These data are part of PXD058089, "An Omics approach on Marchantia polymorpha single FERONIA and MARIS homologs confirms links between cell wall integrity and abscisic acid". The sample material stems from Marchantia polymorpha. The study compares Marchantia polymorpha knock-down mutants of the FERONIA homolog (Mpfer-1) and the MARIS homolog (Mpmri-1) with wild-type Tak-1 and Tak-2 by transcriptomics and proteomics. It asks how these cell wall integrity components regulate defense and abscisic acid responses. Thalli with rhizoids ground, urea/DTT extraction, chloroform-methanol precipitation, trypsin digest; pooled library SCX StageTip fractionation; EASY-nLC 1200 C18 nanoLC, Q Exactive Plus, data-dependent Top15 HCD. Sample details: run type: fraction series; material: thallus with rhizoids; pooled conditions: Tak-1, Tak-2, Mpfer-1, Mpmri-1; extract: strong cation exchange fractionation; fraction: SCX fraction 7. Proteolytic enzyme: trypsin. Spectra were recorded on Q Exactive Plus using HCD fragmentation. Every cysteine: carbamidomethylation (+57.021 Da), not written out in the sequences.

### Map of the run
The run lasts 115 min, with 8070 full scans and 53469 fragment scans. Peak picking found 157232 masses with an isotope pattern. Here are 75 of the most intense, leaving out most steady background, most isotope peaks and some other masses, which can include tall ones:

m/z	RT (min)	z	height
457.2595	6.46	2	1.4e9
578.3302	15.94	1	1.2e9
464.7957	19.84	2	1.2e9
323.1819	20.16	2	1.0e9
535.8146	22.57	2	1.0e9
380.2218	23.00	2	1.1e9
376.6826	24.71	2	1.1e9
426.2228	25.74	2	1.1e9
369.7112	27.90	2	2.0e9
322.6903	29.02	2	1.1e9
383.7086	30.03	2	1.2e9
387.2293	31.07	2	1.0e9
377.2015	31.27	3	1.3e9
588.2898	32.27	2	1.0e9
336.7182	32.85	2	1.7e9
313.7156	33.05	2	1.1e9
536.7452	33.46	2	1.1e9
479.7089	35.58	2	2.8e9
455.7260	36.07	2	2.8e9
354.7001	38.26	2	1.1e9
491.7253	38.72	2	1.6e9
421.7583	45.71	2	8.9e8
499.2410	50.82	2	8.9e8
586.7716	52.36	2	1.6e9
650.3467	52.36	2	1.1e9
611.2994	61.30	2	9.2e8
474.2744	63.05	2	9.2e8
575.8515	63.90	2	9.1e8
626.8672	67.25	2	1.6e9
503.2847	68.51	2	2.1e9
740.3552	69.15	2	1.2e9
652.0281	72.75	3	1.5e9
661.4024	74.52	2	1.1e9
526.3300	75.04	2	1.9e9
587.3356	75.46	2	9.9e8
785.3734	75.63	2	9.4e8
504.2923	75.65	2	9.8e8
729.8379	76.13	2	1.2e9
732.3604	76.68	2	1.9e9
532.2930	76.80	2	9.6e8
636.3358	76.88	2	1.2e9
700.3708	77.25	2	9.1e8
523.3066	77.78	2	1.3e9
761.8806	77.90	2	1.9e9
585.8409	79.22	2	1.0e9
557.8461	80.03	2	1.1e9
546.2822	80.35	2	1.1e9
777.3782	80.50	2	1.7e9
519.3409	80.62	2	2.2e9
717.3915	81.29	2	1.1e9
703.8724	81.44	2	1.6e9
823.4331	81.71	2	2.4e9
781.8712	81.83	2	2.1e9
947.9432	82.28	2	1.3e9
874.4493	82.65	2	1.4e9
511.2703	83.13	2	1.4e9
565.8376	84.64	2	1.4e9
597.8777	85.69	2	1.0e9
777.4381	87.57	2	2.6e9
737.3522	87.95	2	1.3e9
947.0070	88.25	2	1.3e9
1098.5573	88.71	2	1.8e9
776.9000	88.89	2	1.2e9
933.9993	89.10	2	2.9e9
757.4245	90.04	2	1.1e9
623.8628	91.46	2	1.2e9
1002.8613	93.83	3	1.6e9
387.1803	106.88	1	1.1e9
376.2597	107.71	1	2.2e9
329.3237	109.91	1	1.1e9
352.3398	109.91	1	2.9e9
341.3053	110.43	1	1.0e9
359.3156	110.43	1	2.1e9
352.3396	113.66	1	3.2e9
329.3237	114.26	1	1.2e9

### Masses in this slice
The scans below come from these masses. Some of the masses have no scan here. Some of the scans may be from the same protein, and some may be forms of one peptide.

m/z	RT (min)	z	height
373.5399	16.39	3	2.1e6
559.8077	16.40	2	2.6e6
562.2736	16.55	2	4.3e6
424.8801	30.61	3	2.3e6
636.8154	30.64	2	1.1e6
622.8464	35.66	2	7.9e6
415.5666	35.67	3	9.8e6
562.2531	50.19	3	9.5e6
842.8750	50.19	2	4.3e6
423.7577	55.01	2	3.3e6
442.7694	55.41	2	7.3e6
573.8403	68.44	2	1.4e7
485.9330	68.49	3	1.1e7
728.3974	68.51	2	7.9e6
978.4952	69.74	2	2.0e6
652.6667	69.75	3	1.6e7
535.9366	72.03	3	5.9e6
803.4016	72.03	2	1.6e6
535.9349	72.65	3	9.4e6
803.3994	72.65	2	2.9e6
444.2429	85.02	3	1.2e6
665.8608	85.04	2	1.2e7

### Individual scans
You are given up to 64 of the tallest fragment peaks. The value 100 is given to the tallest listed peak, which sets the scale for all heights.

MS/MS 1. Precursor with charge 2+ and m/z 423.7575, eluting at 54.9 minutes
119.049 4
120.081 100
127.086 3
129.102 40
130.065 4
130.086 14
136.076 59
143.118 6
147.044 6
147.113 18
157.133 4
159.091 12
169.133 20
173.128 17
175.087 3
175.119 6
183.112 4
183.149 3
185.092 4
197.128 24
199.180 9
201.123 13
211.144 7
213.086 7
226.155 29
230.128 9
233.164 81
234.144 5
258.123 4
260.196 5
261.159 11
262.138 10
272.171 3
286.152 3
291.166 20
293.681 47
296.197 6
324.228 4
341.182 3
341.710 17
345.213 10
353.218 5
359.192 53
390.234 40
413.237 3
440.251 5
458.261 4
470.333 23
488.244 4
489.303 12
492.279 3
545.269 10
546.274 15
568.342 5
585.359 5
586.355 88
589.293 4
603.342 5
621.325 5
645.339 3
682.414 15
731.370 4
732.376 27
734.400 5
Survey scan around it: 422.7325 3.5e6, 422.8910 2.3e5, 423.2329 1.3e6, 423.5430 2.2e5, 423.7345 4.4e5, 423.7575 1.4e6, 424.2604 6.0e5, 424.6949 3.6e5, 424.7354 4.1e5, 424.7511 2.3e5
Ions assigned:
y1 147.113
y2 234.144
y3 291.166
y4 390.234
y5 489.303
y6 586.355
y6^2 293.681
b2 261.159
y1-H2O 129.102
y1-NH3 130.086
y6-H2O 568.342
y7-NH3 682.414
y7-NH3^2 341.710
a2 233.164
int(PV-CO) 169.133
int(LP-CO) 183.149
int(PV) 197.128
int(LP) 211.144
int(PVV) 296.197
int(PVVG) 353.218
int(PVVGS) 440.251
immonium F 120.081
Hits:
* FLPVVGSK (prob. 0.95)
Protein: Ribosome biogenesis regulatory protein (AXG93_4620s2170, A0A176VYR5)

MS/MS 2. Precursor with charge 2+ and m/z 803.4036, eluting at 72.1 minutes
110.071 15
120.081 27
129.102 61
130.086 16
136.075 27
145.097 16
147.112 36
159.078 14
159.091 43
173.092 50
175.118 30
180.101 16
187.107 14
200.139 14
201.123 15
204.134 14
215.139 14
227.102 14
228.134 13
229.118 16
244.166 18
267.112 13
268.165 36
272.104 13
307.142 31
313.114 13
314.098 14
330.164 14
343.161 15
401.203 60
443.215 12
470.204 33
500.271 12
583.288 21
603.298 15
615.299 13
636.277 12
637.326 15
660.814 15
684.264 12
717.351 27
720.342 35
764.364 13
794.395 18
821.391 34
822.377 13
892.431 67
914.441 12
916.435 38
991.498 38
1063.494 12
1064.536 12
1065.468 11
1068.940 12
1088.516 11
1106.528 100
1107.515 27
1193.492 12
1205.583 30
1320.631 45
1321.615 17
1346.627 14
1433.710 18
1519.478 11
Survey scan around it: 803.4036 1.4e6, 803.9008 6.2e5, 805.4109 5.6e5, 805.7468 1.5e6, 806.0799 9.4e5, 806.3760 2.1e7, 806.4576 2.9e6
Ions assigned:
y1 147.112
y2 307.142
y3 470.204
y4 583.288
y5 720.342
y6 821.391
y7 892.431
y8 991.498
y9 1106.528
y10 1205.583
y10^2 603.298
y11 1320.631
y11^2 660.814
y12 1433.710
y12^2 717.351
b2 173.092
b4 401.203
b5 500.271
b6 615.299
y1-H2O 129.102
y1-NH3 130.086
y9-H2O 1088.516
b3-H2O 268.165
a2 145.097
parent-H2O^2 794.395
int(LD-CO) 201.123
int(TL) 215.139
int(LD) 229.118
int(TLD) 330.164
int(LDVD) 443.215
immonium H 110.071
immonium Y 136.075
Hits:
* ATLDVDVATHIYCK (prob. 0.99)
Protein: ACT domain-containing protein (Mp_7g00560, A0AAF6BUS6)

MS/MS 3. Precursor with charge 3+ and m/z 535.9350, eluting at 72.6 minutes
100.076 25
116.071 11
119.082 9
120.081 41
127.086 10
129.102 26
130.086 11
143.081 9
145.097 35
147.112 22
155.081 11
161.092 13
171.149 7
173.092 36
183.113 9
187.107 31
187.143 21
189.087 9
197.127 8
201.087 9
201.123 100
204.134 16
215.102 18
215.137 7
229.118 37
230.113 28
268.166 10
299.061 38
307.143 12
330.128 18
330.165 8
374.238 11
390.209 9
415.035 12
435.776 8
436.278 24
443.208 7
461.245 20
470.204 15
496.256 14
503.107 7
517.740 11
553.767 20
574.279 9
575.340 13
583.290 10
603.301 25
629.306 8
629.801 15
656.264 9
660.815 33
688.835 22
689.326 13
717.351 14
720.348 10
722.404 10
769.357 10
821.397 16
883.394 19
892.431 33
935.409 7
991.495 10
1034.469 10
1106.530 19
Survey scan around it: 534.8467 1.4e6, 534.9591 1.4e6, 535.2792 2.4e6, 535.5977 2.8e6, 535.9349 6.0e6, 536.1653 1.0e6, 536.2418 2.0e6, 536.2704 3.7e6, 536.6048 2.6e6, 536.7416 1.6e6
Same neutral mass as scan 2, at another charge. Recurring here: scan 2's y5, y6, y7, y8, y9, y10^2, y11^2 and y12^2.
Ions assigned:
y1 147.112
y2 307.143
y3 470.204
y4 583.290
y5 720.348
y6 821.397
y7 892.431
y8 991.495
y8^2 496.256
y9 1106.530
y9^2 553.767
y10^2 603.301
y11^2 660.815
y12^2 717.351
b2 173.092
y1-H2O 129.102
y1-NH3 130.086
b2-H2O 155.081
b3-H2O 268.166
a2 145.097
int(DVD) 330.128
int(TLD) 330.165
Hits:
* ATLDVDVATHIYCK (prob. 0.99)
Protein: ACT domain-containing protein (Mp_7g00560, A0AAF6BUS6)

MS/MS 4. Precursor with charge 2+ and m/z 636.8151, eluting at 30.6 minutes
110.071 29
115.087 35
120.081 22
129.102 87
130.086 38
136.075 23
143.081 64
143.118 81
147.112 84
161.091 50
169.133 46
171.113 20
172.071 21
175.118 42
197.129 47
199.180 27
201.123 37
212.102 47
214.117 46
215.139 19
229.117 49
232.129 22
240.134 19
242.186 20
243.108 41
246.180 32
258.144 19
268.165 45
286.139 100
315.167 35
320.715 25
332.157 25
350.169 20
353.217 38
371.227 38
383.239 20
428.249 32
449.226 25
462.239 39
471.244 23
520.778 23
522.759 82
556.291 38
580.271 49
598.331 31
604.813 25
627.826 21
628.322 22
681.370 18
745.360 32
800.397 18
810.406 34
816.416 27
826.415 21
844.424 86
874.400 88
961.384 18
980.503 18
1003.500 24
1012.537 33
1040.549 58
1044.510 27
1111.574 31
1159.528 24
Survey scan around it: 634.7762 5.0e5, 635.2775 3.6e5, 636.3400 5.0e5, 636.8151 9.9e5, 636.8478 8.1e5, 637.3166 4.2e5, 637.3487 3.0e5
Ions assigned:
y1 147.112
y2 246.180
y3 383.239
y5 598.331
y6 745.360
y7 874.400
y9 1044.510
y9^2 522.759
y10 1159.528
y10^2 580.271
b2 229.117
b3 286.139
y1-H2O 129.102
y1-NH3 130.086
y7-CH4SO 810.406
a2 201.123
a3 258.144
parent-CH4SO^2 604.813
immonium H 110.071
Hits:
* LDGLEM[+15.9949]TNHVK (prob. 0.99)
Protein: Late embryogenesis abundant protein LEA-2 subgroup domain-containing protein (AXG93_1842s1200, A0A176WGH9)

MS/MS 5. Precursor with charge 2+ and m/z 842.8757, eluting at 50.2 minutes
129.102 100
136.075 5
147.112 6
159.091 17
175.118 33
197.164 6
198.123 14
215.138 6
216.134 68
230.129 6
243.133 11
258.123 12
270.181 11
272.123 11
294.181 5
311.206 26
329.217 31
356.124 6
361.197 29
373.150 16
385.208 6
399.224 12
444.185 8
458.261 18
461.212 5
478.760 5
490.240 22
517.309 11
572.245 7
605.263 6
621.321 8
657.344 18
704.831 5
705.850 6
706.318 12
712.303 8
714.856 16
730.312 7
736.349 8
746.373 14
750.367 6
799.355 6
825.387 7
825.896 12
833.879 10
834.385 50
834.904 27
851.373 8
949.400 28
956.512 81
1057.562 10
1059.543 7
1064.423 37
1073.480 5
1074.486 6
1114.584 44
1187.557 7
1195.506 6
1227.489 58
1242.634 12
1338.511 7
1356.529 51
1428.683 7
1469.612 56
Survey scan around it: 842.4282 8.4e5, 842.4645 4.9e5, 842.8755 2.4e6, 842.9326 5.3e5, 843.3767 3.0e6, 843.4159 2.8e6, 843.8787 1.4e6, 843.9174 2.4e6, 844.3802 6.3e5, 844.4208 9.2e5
Ions assigned:
y1 175.118
y2 361.197
y3 490.240
y4 605.263
y5 706.318
y7 949.400
y8 1064.423
y9 1227.489
y10 1356.529
y11 1469.612
y12^2 799.355
b2 216.134
b3 329.217
b4 458.261
b5 621.321
b6 736.349
b7 851.373
b10 1195.506
y10-H2O 1338.511
b2-H2O 198.123
b3-H2O 311.206
int(LE-CO) 215.138
int(LE) 243.133
immonium Y 136.075
immonium W 159.091
Hits:
* SKLEYDDQTDEWR (prob. 0.99)
Protein: Ribosome biogenesis regulatory protein (AXG93_4620s2170, A0A176VYR5)
Another precursor seems to contribute: WADAQGTPLGGDKVDR/2 at m/z 843.42, with b2 258.123, b3 373.150, b4 444.185, y4 517.309, b5 572.245, b7 730.312, y7 746.373, y9 956.512, y10 1057.562, y11 1114.584, y12 1242.634

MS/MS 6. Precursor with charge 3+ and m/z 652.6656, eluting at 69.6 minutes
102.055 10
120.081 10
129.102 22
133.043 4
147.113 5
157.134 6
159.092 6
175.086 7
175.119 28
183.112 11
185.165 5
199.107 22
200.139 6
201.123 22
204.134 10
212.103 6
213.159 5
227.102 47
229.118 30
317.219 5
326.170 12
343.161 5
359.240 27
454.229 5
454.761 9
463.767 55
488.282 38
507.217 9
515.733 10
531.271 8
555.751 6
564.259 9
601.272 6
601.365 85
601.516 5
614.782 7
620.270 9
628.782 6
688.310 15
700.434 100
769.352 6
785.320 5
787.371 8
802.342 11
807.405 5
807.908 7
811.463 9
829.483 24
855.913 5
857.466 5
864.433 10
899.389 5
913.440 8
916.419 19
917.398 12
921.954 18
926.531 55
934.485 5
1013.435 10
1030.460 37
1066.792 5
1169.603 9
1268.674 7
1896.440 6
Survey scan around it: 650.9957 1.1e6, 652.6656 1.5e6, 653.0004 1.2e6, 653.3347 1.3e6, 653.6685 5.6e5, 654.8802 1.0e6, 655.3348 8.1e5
Ions assigned:
y1 175.119
y3 359.240
y4 488.282
y5 601.365
y6 700.434
y7 829.483
y8 926.531
y8^2 463.767
y10 1169.603
y11 1268.674
y15^2 864.433
y16^2 921.954
b2 229.118
b3 343.161
b6 688.310
b7 787.371
b8 916.419
b9 1030.460
b9^2 515.733
b10^2 564.259
b11^2 628.782
y7-H2O 811.463
y8-H2O^2 454.761
y16-NH3^2 913.440
b8-NH3 899.389
b9-NH3 1013.435
b9-NH3^2 507.217
b10-NH3^2 555.751
b11-NH3^2 620.270
a2 201.123
int(VL-CO) 185.165
int(PE-CO) 199.107
int(NP) 212.103
int(VL) 213.159
int(PE) 227.102
int(PEV) 326.170
immonium E 102.055
immonium C(cam) 133.043
Hits:
* LDNGCKVENPEVLEAIR (prob. 0.99)
Protein: ACT domain-containing protein (Mp_7g00560, A0AAF6BUS6)

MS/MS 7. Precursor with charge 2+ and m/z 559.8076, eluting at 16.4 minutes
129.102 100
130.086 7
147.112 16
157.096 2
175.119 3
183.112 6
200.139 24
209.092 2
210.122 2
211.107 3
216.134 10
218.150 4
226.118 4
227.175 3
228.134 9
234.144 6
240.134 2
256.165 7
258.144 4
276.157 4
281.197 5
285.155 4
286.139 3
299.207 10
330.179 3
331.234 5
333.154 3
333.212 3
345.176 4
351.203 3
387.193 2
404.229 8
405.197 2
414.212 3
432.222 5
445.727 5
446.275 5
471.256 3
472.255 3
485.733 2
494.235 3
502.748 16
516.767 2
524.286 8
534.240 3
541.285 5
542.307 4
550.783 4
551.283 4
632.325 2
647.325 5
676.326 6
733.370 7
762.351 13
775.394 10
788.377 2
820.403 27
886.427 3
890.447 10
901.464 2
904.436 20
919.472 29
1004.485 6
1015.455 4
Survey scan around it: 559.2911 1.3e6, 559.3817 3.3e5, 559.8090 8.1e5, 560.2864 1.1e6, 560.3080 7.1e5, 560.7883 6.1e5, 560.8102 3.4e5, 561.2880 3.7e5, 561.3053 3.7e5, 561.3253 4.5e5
Ions assigned:
y1 147.112
y2 218.150
y3 331.234
y6 632.325
y7 733.370
y8 820.403
y9 919.472
y10^2 524.286
b2 200.139
b3 299.207
b8 788.377
b9 901.464
y1-H2O 129.102
y1-NH3 130.086
b2-NH3 183.112
b3-H2O 281.197
int(GDL) 286.139
Hits:
* AKVSTEGDLAK (prob. 0.99)
Protein: ACT domain-containing protein (Mp_7g00560, A0AAF6BUS6)
Another precursor seems to contribute: INKDIEEEK/2 at m/z 559.29, with b2 228.134, y2 276.157, y3 405.197, b4 471.256, y4 534.240, y5 647.325, y6 762.351, y7 890.447, y8 1004.485

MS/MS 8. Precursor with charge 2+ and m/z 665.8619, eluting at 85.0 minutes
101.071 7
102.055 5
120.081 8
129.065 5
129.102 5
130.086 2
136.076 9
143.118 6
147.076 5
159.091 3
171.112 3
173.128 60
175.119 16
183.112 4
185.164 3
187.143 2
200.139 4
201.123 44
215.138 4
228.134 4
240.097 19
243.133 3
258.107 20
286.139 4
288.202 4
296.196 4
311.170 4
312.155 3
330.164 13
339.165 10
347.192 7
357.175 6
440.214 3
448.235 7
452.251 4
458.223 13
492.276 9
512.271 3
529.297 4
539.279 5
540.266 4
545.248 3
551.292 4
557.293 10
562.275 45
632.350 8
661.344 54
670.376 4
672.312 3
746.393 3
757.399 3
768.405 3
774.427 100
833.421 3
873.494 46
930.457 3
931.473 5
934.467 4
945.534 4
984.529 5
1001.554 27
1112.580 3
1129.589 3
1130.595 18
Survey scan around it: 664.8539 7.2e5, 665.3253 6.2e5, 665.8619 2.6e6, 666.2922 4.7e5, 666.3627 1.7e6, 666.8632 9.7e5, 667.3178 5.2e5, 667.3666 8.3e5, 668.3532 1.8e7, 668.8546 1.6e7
Ions assigned:
y1 175.119
y2 288.202
y3 448.235
y4 562.275
y5 661.344
y6 774.427
y7 873.494
y8 1001.554
y9 1130.595
b2 201.123
b3 330.164
b4 458.223
b5 557.293
b6 670.376
y4-NH3 545.248
y6-NH3 757.399
y8-NH3 984.529
y9-H2O 1112.580
b2-H2O 183.112
b3-H2O 312.155
b4-H2O 440.214
b5-H2O 539.279
b5-NH3 540.266
a2 173.128
a5 529.297
int(QV-CO) 200.139
int(LE-CO) 215.138
int(QV) 228.134
int(EQ-H2O) 240.097
int(LE) 243.133
int(EQ) 258.107
int(EQV-H2O) 339.165
int(EQV) 357.175
immonium Q 101.071
immonium E 102.055
Hits:
* SLEQVLVNCLR (prob. 0.99)
Protein: ACT domain-containing protein (Mp_7g00560, A0AAF6BUS6)

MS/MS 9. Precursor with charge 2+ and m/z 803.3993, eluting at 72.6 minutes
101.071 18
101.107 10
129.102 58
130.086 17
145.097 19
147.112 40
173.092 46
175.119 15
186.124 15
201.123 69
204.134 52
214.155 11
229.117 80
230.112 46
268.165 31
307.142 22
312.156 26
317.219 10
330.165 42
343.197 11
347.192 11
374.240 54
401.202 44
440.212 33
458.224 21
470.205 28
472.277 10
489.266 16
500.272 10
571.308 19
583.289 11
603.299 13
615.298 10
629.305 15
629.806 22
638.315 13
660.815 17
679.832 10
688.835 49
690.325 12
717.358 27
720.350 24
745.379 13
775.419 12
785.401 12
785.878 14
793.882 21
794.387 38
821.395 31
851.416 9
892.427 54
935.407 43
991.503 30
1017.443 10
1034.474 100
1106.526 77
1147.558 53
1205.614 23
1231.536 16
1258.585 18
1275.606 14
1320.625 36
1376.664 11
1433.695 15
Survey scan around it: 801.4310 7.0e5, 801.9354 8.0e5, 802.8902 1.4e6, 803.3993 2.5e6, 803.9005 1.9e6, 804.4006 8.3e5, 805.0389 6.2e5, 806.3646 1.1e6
The same neutral mass as scan 3, at another charge and at about the same time. The peaks in common include that scan's y5, y6, y7, y8, y9, y10^2, y11^2 and y12^2.
Ions assigned:
y1 147.112
y2 307.142
y3 470.205
y4 583.289
y5 720.350
y6 821.395
y7 892.427
y8 991.503
y9 1106.526
y10^2 603.299
y11 1320.625
y11^2 660.815
y12 1433.695
y12^2 717.358
b2 173.092
b4 401.202
b5 500.272
b6 615.298
b8 785.401
y1-H2O 129.102
y1-NH3 130.086
b3-H2O 268.165
a2 145.097
a5 472.277
parent-H2O^2 794.387
int(TLD-H2O) 312.156
int(TLD) 330.165
immonium K 101.107
Hits:
* ATLDVDVATHIYCK (prob. 0.99)
Protein: ACT domain-containing protein (Mp_7g00560, A0AAF6BUS6)

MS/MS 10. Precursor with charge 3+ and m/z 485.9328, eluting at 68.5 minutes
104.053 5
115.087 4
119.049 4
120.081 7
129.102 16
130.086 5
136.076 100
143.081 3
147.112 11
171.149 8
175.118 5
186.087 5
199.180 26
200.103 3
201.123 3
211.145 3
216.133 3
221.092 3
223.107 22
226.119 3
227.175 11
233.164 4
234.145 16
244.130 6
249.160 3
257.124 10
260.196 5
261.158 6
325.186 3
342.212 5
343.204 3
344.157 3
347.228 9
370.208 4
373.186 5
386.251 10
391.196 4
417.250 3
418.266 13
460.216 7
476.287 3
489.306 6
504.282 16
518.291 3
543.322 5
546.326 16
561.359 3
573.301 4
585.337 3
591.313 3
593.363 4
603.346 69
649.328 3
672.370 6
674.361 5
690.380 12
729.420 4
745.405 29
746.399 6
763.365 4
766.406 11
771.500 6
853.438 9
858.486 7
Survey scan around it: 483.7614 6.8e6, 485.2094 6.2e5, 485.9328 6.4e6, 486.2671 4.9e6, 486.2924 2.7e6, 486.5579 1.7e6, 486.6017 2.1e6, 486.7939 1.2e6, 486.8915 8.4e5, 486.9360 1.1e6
Ions assigned:
y1 147.112
y2 234.145
y3 347.228
y4 418.266
y5 489.306
y6 546.326
y8 766.406
b2 244.130
b3 391.196
b4 504.282
b5 603.346
b6 690.380
b7 853.438
y1-H2O 129.102
y1-NH3 130.086
y4-NH3^2 201.123
b2-H2O 226.119
b3-H2O 373.186
b5-H2O 585.337
b6-H2O 672.370
a2 216.133
a4 476.287
int(AA-CO) 115.087
int(AA) 143.081
int(GGA) 186.087
int(GAA) 200.103
int(YG) 221.092
int(FL-CO) 233.164
int(GGAA) 257.124
int(FL) 261.158
immonium F 120.081
immonium Y 136.076
Hits:
* DKFLVSYGGAALSK (prob. 0.99)
Protein: ACT domain-containing protein (Mp_7g00560, A0AAF6BUS6)
Another precursor seems to contribute: ILAMSLAPR/2 at m/z 486.29, with y1 175.118, b2 227.175, y5 543.322, y6 674.361, y7 745.405, y8 858.486

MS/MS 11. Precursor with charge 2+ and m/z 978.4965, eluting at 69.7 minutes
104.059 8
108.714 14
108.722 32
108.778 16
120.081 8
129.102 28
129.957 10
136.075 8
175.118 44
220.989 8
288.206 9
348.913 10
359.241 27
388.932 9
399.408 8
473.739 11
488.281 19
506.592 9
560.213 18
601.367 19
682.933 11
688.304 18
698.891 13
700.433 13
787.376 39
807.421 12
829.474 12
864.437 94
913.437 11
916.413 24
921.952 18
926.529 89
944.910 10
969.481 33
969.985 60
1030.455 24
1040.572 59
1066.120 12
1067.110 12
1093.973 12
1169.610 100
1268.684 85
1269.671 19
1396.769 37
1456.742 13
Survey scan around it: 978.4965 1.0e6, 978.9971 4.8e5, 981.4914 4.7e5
Same neutral mass as scan 6, at another charge and at about the same time. Recurring here: that scan's y5, y6, y7, y8, y10, y11, y15^2 and y16^2.
Ions assigned:
y1 175.118
y2 288.206
y3 359.241
y4 488.281
y5 601.367
y6 700.433
y7 829.474
y8 926.529
y9 1040.572
y10 1169.610
y11 1268.684
y12 1396.769
y12^2 698.891
y14^2 807.421
y15^2 864.437
y16^2 921.952
b5 560.213
b6 688.304
b7 787.376
b8 916.413
b9 1030.455
y16-NH3^2 913.437
parent-H2O^2 969.481
parent-NH3^2 969.985
Hits:
* LDNGCKVENPEVLEAIR (prob. 0.99)
Protein: ACT domain-containing protein (Mp_7g00560, A0AAF6BUS6)

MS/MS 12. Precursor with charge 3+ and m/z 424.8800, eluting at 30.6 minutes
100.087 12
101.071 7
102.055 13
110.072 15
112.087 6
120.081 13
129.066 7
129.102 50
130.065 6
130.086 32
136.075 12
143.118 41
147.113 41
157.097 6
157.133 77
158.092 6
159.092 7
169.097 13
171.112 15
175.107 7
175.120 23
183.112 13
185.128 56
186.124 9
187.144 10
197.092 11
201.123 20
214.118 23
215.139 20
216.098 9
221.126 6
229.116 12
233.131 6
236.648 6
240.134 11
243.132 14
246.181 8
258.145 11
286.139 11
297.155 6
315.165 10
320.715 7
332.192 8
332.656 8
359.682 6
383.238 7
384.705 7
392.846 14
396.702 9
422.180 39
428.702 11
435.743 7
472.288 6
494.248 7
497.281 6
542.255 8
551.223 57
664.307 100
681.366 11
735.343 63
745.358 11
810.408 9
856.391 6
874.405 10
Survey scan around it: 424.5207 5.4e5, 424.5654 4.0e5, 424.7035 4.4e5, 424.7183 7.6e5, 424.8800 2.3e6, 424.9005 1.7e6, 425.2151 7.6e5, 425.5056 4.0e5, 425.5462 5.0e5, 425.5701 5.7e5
Same neutral mass as scan 4, at another charge and at about the same time. The peaks in common include that scan's b2, b3, y1, y2, y3, y6 and y7.
Ions assigned:
y1 147.113
y2 246.181
y3 383.238
y4 497.281
y6 745.358
y7 874.405
y8^2 494.248
b2 229.116
b3 286.139
y1-H2O 129.102
y1-NH3 130.086
y6-CH4SO 681.366
y7-CH4SO 810.408
y7-H2O 856.391
y7-H2O^2 428.702
a2 201.123
a3 258.145
immonium E 102.055
immonium H 110.072
Hits:
* LDGLEM[+15.9949]TNHVK (prob. 0.99)
Protein: Late embryogenesis abundant protein LEA-2 subgroup domain-containing protein (AXG93_1842s1200, A0A176WGH9)

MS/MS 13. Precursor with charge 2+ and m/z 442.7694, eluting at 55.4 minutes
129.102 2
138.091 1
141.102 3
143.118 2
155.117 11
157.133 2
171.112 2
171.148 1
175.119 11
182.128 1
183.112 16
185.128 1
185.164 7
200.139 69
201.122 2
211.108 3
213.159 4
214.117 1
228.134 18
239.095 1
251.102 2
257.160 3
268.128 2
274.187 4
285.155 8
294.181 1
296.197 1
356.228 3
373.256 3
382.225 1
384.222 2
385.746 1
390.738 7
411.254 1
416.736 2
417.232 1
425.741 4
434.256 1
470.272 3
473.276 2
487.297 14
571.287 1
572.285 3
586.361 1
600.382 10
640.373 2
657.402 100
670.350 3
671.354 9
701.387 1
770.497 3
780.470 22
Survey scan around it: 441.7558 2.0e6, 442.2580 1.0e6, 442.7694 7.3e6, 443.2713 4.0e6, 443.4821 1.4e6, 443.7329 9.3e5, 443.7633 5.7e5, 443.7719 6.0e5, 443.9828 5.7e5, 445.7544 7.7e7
Ions assigned:
y1 175.119
y2 274.187
y3 373.256
y4 487.297
y5 600.382
y6 657.402
y7^2 385.746
b2 228.134
b3 285.155
y3-NH3 356.228
y4-NH3 470.272
y6-NH3 640.373
b2-NH3 211.108
b3-NH3 268.128
a2 200.139
a3 257.160
parent-NH3^2 434.256
int(LG-CO) 143.118
int(LG) 171.112
int(NV) 214.117
int(GLNV) 384.222
Hits:
* NLGLNVVR (prob. 0.99)
Protein: ACT domain-containing protein (Mp_7g00560, A0AAF6BUS6)

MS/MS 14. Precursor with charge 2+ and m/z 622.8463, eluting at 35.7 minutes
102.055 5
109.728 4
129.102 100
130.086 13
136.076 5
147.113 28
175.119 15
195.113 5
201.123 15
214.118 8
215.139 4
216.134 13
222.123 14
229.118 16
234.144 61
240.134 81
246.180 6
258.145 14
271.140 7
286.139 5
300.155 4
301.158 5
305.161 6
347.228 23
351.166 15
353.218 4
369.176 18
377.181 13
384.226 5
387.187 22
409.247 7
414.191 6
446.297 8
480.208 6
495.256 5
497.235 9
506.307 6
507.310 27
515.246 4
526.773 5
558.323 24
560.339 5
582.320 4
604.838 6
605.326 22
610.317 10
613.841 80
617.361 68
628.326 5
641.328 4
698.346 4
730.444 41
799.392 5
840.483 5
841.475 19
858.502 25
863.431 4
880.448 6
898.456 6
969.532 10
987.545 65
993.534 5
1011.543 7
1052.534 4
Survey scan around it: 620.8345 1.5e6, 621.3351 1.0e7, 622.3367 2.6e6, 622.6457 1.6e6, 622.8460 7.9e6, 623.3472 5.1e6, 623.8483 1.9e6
Ions assigned:
y1 147.113
y2 234.144
y3 347.228
y4 446.297
y5 560.339
y6 617.361
y7 730.444
y8 858.502
y9 987.545
y10^2 558.323
b2 258.145
b3 387.187
b4 515.246
b5 628.326
b7 799.392
b8 898.456
b9 1011.543
y1-H2O 129.102
y1-NH3 130.086
y2-H2O 216.134
y8-NH3 841.475
y9-H2O 969.532
b2-H2O 240.134
b3-H2O 369.176
b4-H2O 497.235
b5-H2O 610.317
b8-H2O 880.448
b9-H2O 993.534
a1 102.055
parent-H2O^2 613.841
int(LS) 201.123
int(NV) 214.118
int(GNV) 271.140
int(LGNV) 384.226
Hits:
* EKEQLGNVLSK (prob. 0.99)
Protein: Ribosome biogenesis regulatory protein (AXG93_4620s2170, A0A176VYR5)

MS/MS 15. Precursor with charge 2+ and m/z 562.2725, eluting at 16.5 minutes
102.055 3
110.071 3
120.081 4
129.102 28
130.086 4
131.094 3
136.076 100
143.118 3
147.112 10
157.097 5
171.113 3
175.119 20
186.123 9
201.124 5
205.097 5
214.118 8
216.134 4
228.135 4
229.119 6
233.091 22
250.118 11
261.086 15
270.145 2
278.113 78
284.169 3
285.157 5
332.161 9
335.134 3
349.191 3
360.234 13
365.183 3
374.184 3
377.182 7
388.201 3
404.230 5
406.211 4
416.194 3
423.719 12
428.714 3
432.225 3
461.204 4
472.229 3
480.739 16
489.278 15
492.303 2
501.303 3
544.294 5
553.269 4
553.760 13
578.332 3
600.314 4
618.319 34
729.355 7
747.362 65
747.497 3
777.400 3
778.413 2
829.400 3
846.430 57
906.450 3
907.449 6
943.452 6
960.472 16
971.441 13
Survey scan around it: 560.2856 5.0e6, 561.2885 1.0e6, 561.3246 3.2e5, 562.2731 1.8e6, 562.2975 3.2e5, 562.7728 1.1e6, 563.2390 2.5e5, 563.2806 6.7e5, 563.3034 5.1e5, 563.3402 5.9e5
Ions assigned:
y1 175.119
y3 360.234
y4 489.278
y5 618.319
y6 747.362
y6^2 374.184
y7 846.430
y7^2 423.719
y8 960.472
y8^2 480.739
b2 278.113
b3 377.182
y5-H2O 600.314
y6-H2O 729.355
y6-H2O^2 365.183
y7-NH3 829.400
y8-NH3 943.452
y8-NH3^2 472.229
b2-NH3 261.086
a2 250.118
parent-H2O^2 553.269
parent-NH3^2 553.760
int(GK) 186.123
int(VE-CO) 201.124
int(NV) 214.118
int(VE) 229.119
immonium E 102.055
immonium Y 136.076
Hits:
* YNVEEEGKR (prob. 0.99)
Protein: Ribosome biogenesis regulatory protein (AXG93_4620s2170, A0A176VYR5)

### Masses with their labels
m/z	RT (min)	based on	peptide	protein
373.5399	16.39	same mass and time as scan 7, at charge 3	AKVSTEGDLAK	ACT domain-containing protein (A0AAF6BUS6)
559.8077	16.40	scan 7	AKVSTEGDLAK	ACT domain-containing protein (A0AAF6BUS6)
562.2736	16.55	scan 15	YNVEEEGKR	Ribosome biogenesis regulatory protein (A0A176VYR5)
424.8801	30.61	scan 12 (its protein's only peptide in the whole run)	LDGLEM[+15.9949]TNHVK	Late embryogenesis abundant protein LEA-2 subgroup domain-containing protein (A0A176WGH9) (rests on one peptide)
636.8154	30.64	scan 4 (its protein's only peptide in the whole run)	LDGLEM[+15.9949]TNHVK	Late embryogenesis abundant protein LEA-2 subgroup domain-containing protein (A0A176WGH9) (rests on one peptide)
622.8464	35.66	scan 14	EKEQLGNVLSK	Ribosome biogenesis regulatory protein (A0A176VYR5)
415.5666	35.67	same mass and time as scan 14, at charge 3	EKEQLGNVLSK	Ribosome biogenesis regulatory protein (A0A176VYR5)
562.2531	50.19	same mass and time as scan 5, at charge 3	SKLEYDDQTDEWR	Ribosome biogenesis regulatory protein (A0A176VYR5)
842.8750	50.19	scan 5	SKLEYDDQTDEWR	Ribosome biogenesis regulatory protein (A0A176VYR5)
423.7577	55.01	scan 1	FLPVVGSK	Ribosome biogenesis regulatory protein (A0A176VYR5)
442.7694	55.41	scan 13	NLGLNVVR	ACT domain-containing protein (A0AAF6BUS6)
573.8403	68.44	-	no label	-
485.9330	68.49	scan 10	DKFLVSYGGAALSK	ACT domain-containing protein (A0AAF6BUS6)
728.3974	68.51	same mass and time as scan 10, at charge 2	DKFLVSYGGAALSK	ACT domain-containing protein (A0AAF6BUS6)
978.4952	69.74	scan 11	LDNGCKVENPEVLEAIR	ACT domain-containing protein (A0AAF6BUS6)
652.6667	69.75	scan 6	LDNGCKVENPEVLEAIR	ACT domain-containing protein (A0AAF6BUS6)
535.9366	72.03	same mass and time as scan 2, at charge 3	ATLDVDVATHIYCK	ACT domain-containing protein (A0AAF6BUS6)
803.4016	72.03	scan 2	ATLDVDVATHIYCK	ACT domain-containing protein (A0AAF6BUS6)
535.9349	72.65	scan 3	ATLDVDVATHIYCK	ACT domain-containing protein (A0AAF6BUS6)
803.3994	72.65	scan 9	ATLDVDVATHIYCK	ACT domain-containing protein (A0AAF6BUS6)
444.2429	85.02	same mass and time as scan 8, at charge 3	SLEQVLVNCLR	ACT domain-containing protein (A0AAF6BUS6)
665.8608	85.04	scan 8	SLEQVLVNCLR	ACT domain-containing protein (A0AAF6BUS6)

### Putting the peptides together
- Scans 1, 5, 14 and 15: 4 peptides of Ribosome biogenesis regulatory protein (AXG93_4620s2170, A0A176VYR5). These scans cover residues 116-128, 256-263, 269-279 and 298-306 of its 378 residues.
- Scans 2, 3, 6, 7, 8, 9, 10, 11 and 13: 6 peptides of ACT domain-containing protein (Mp_7g00560, A0AAF6BUS6). These scans cover residues 136-154, 162-178, 209-222 and 270-294 of its 307 residues.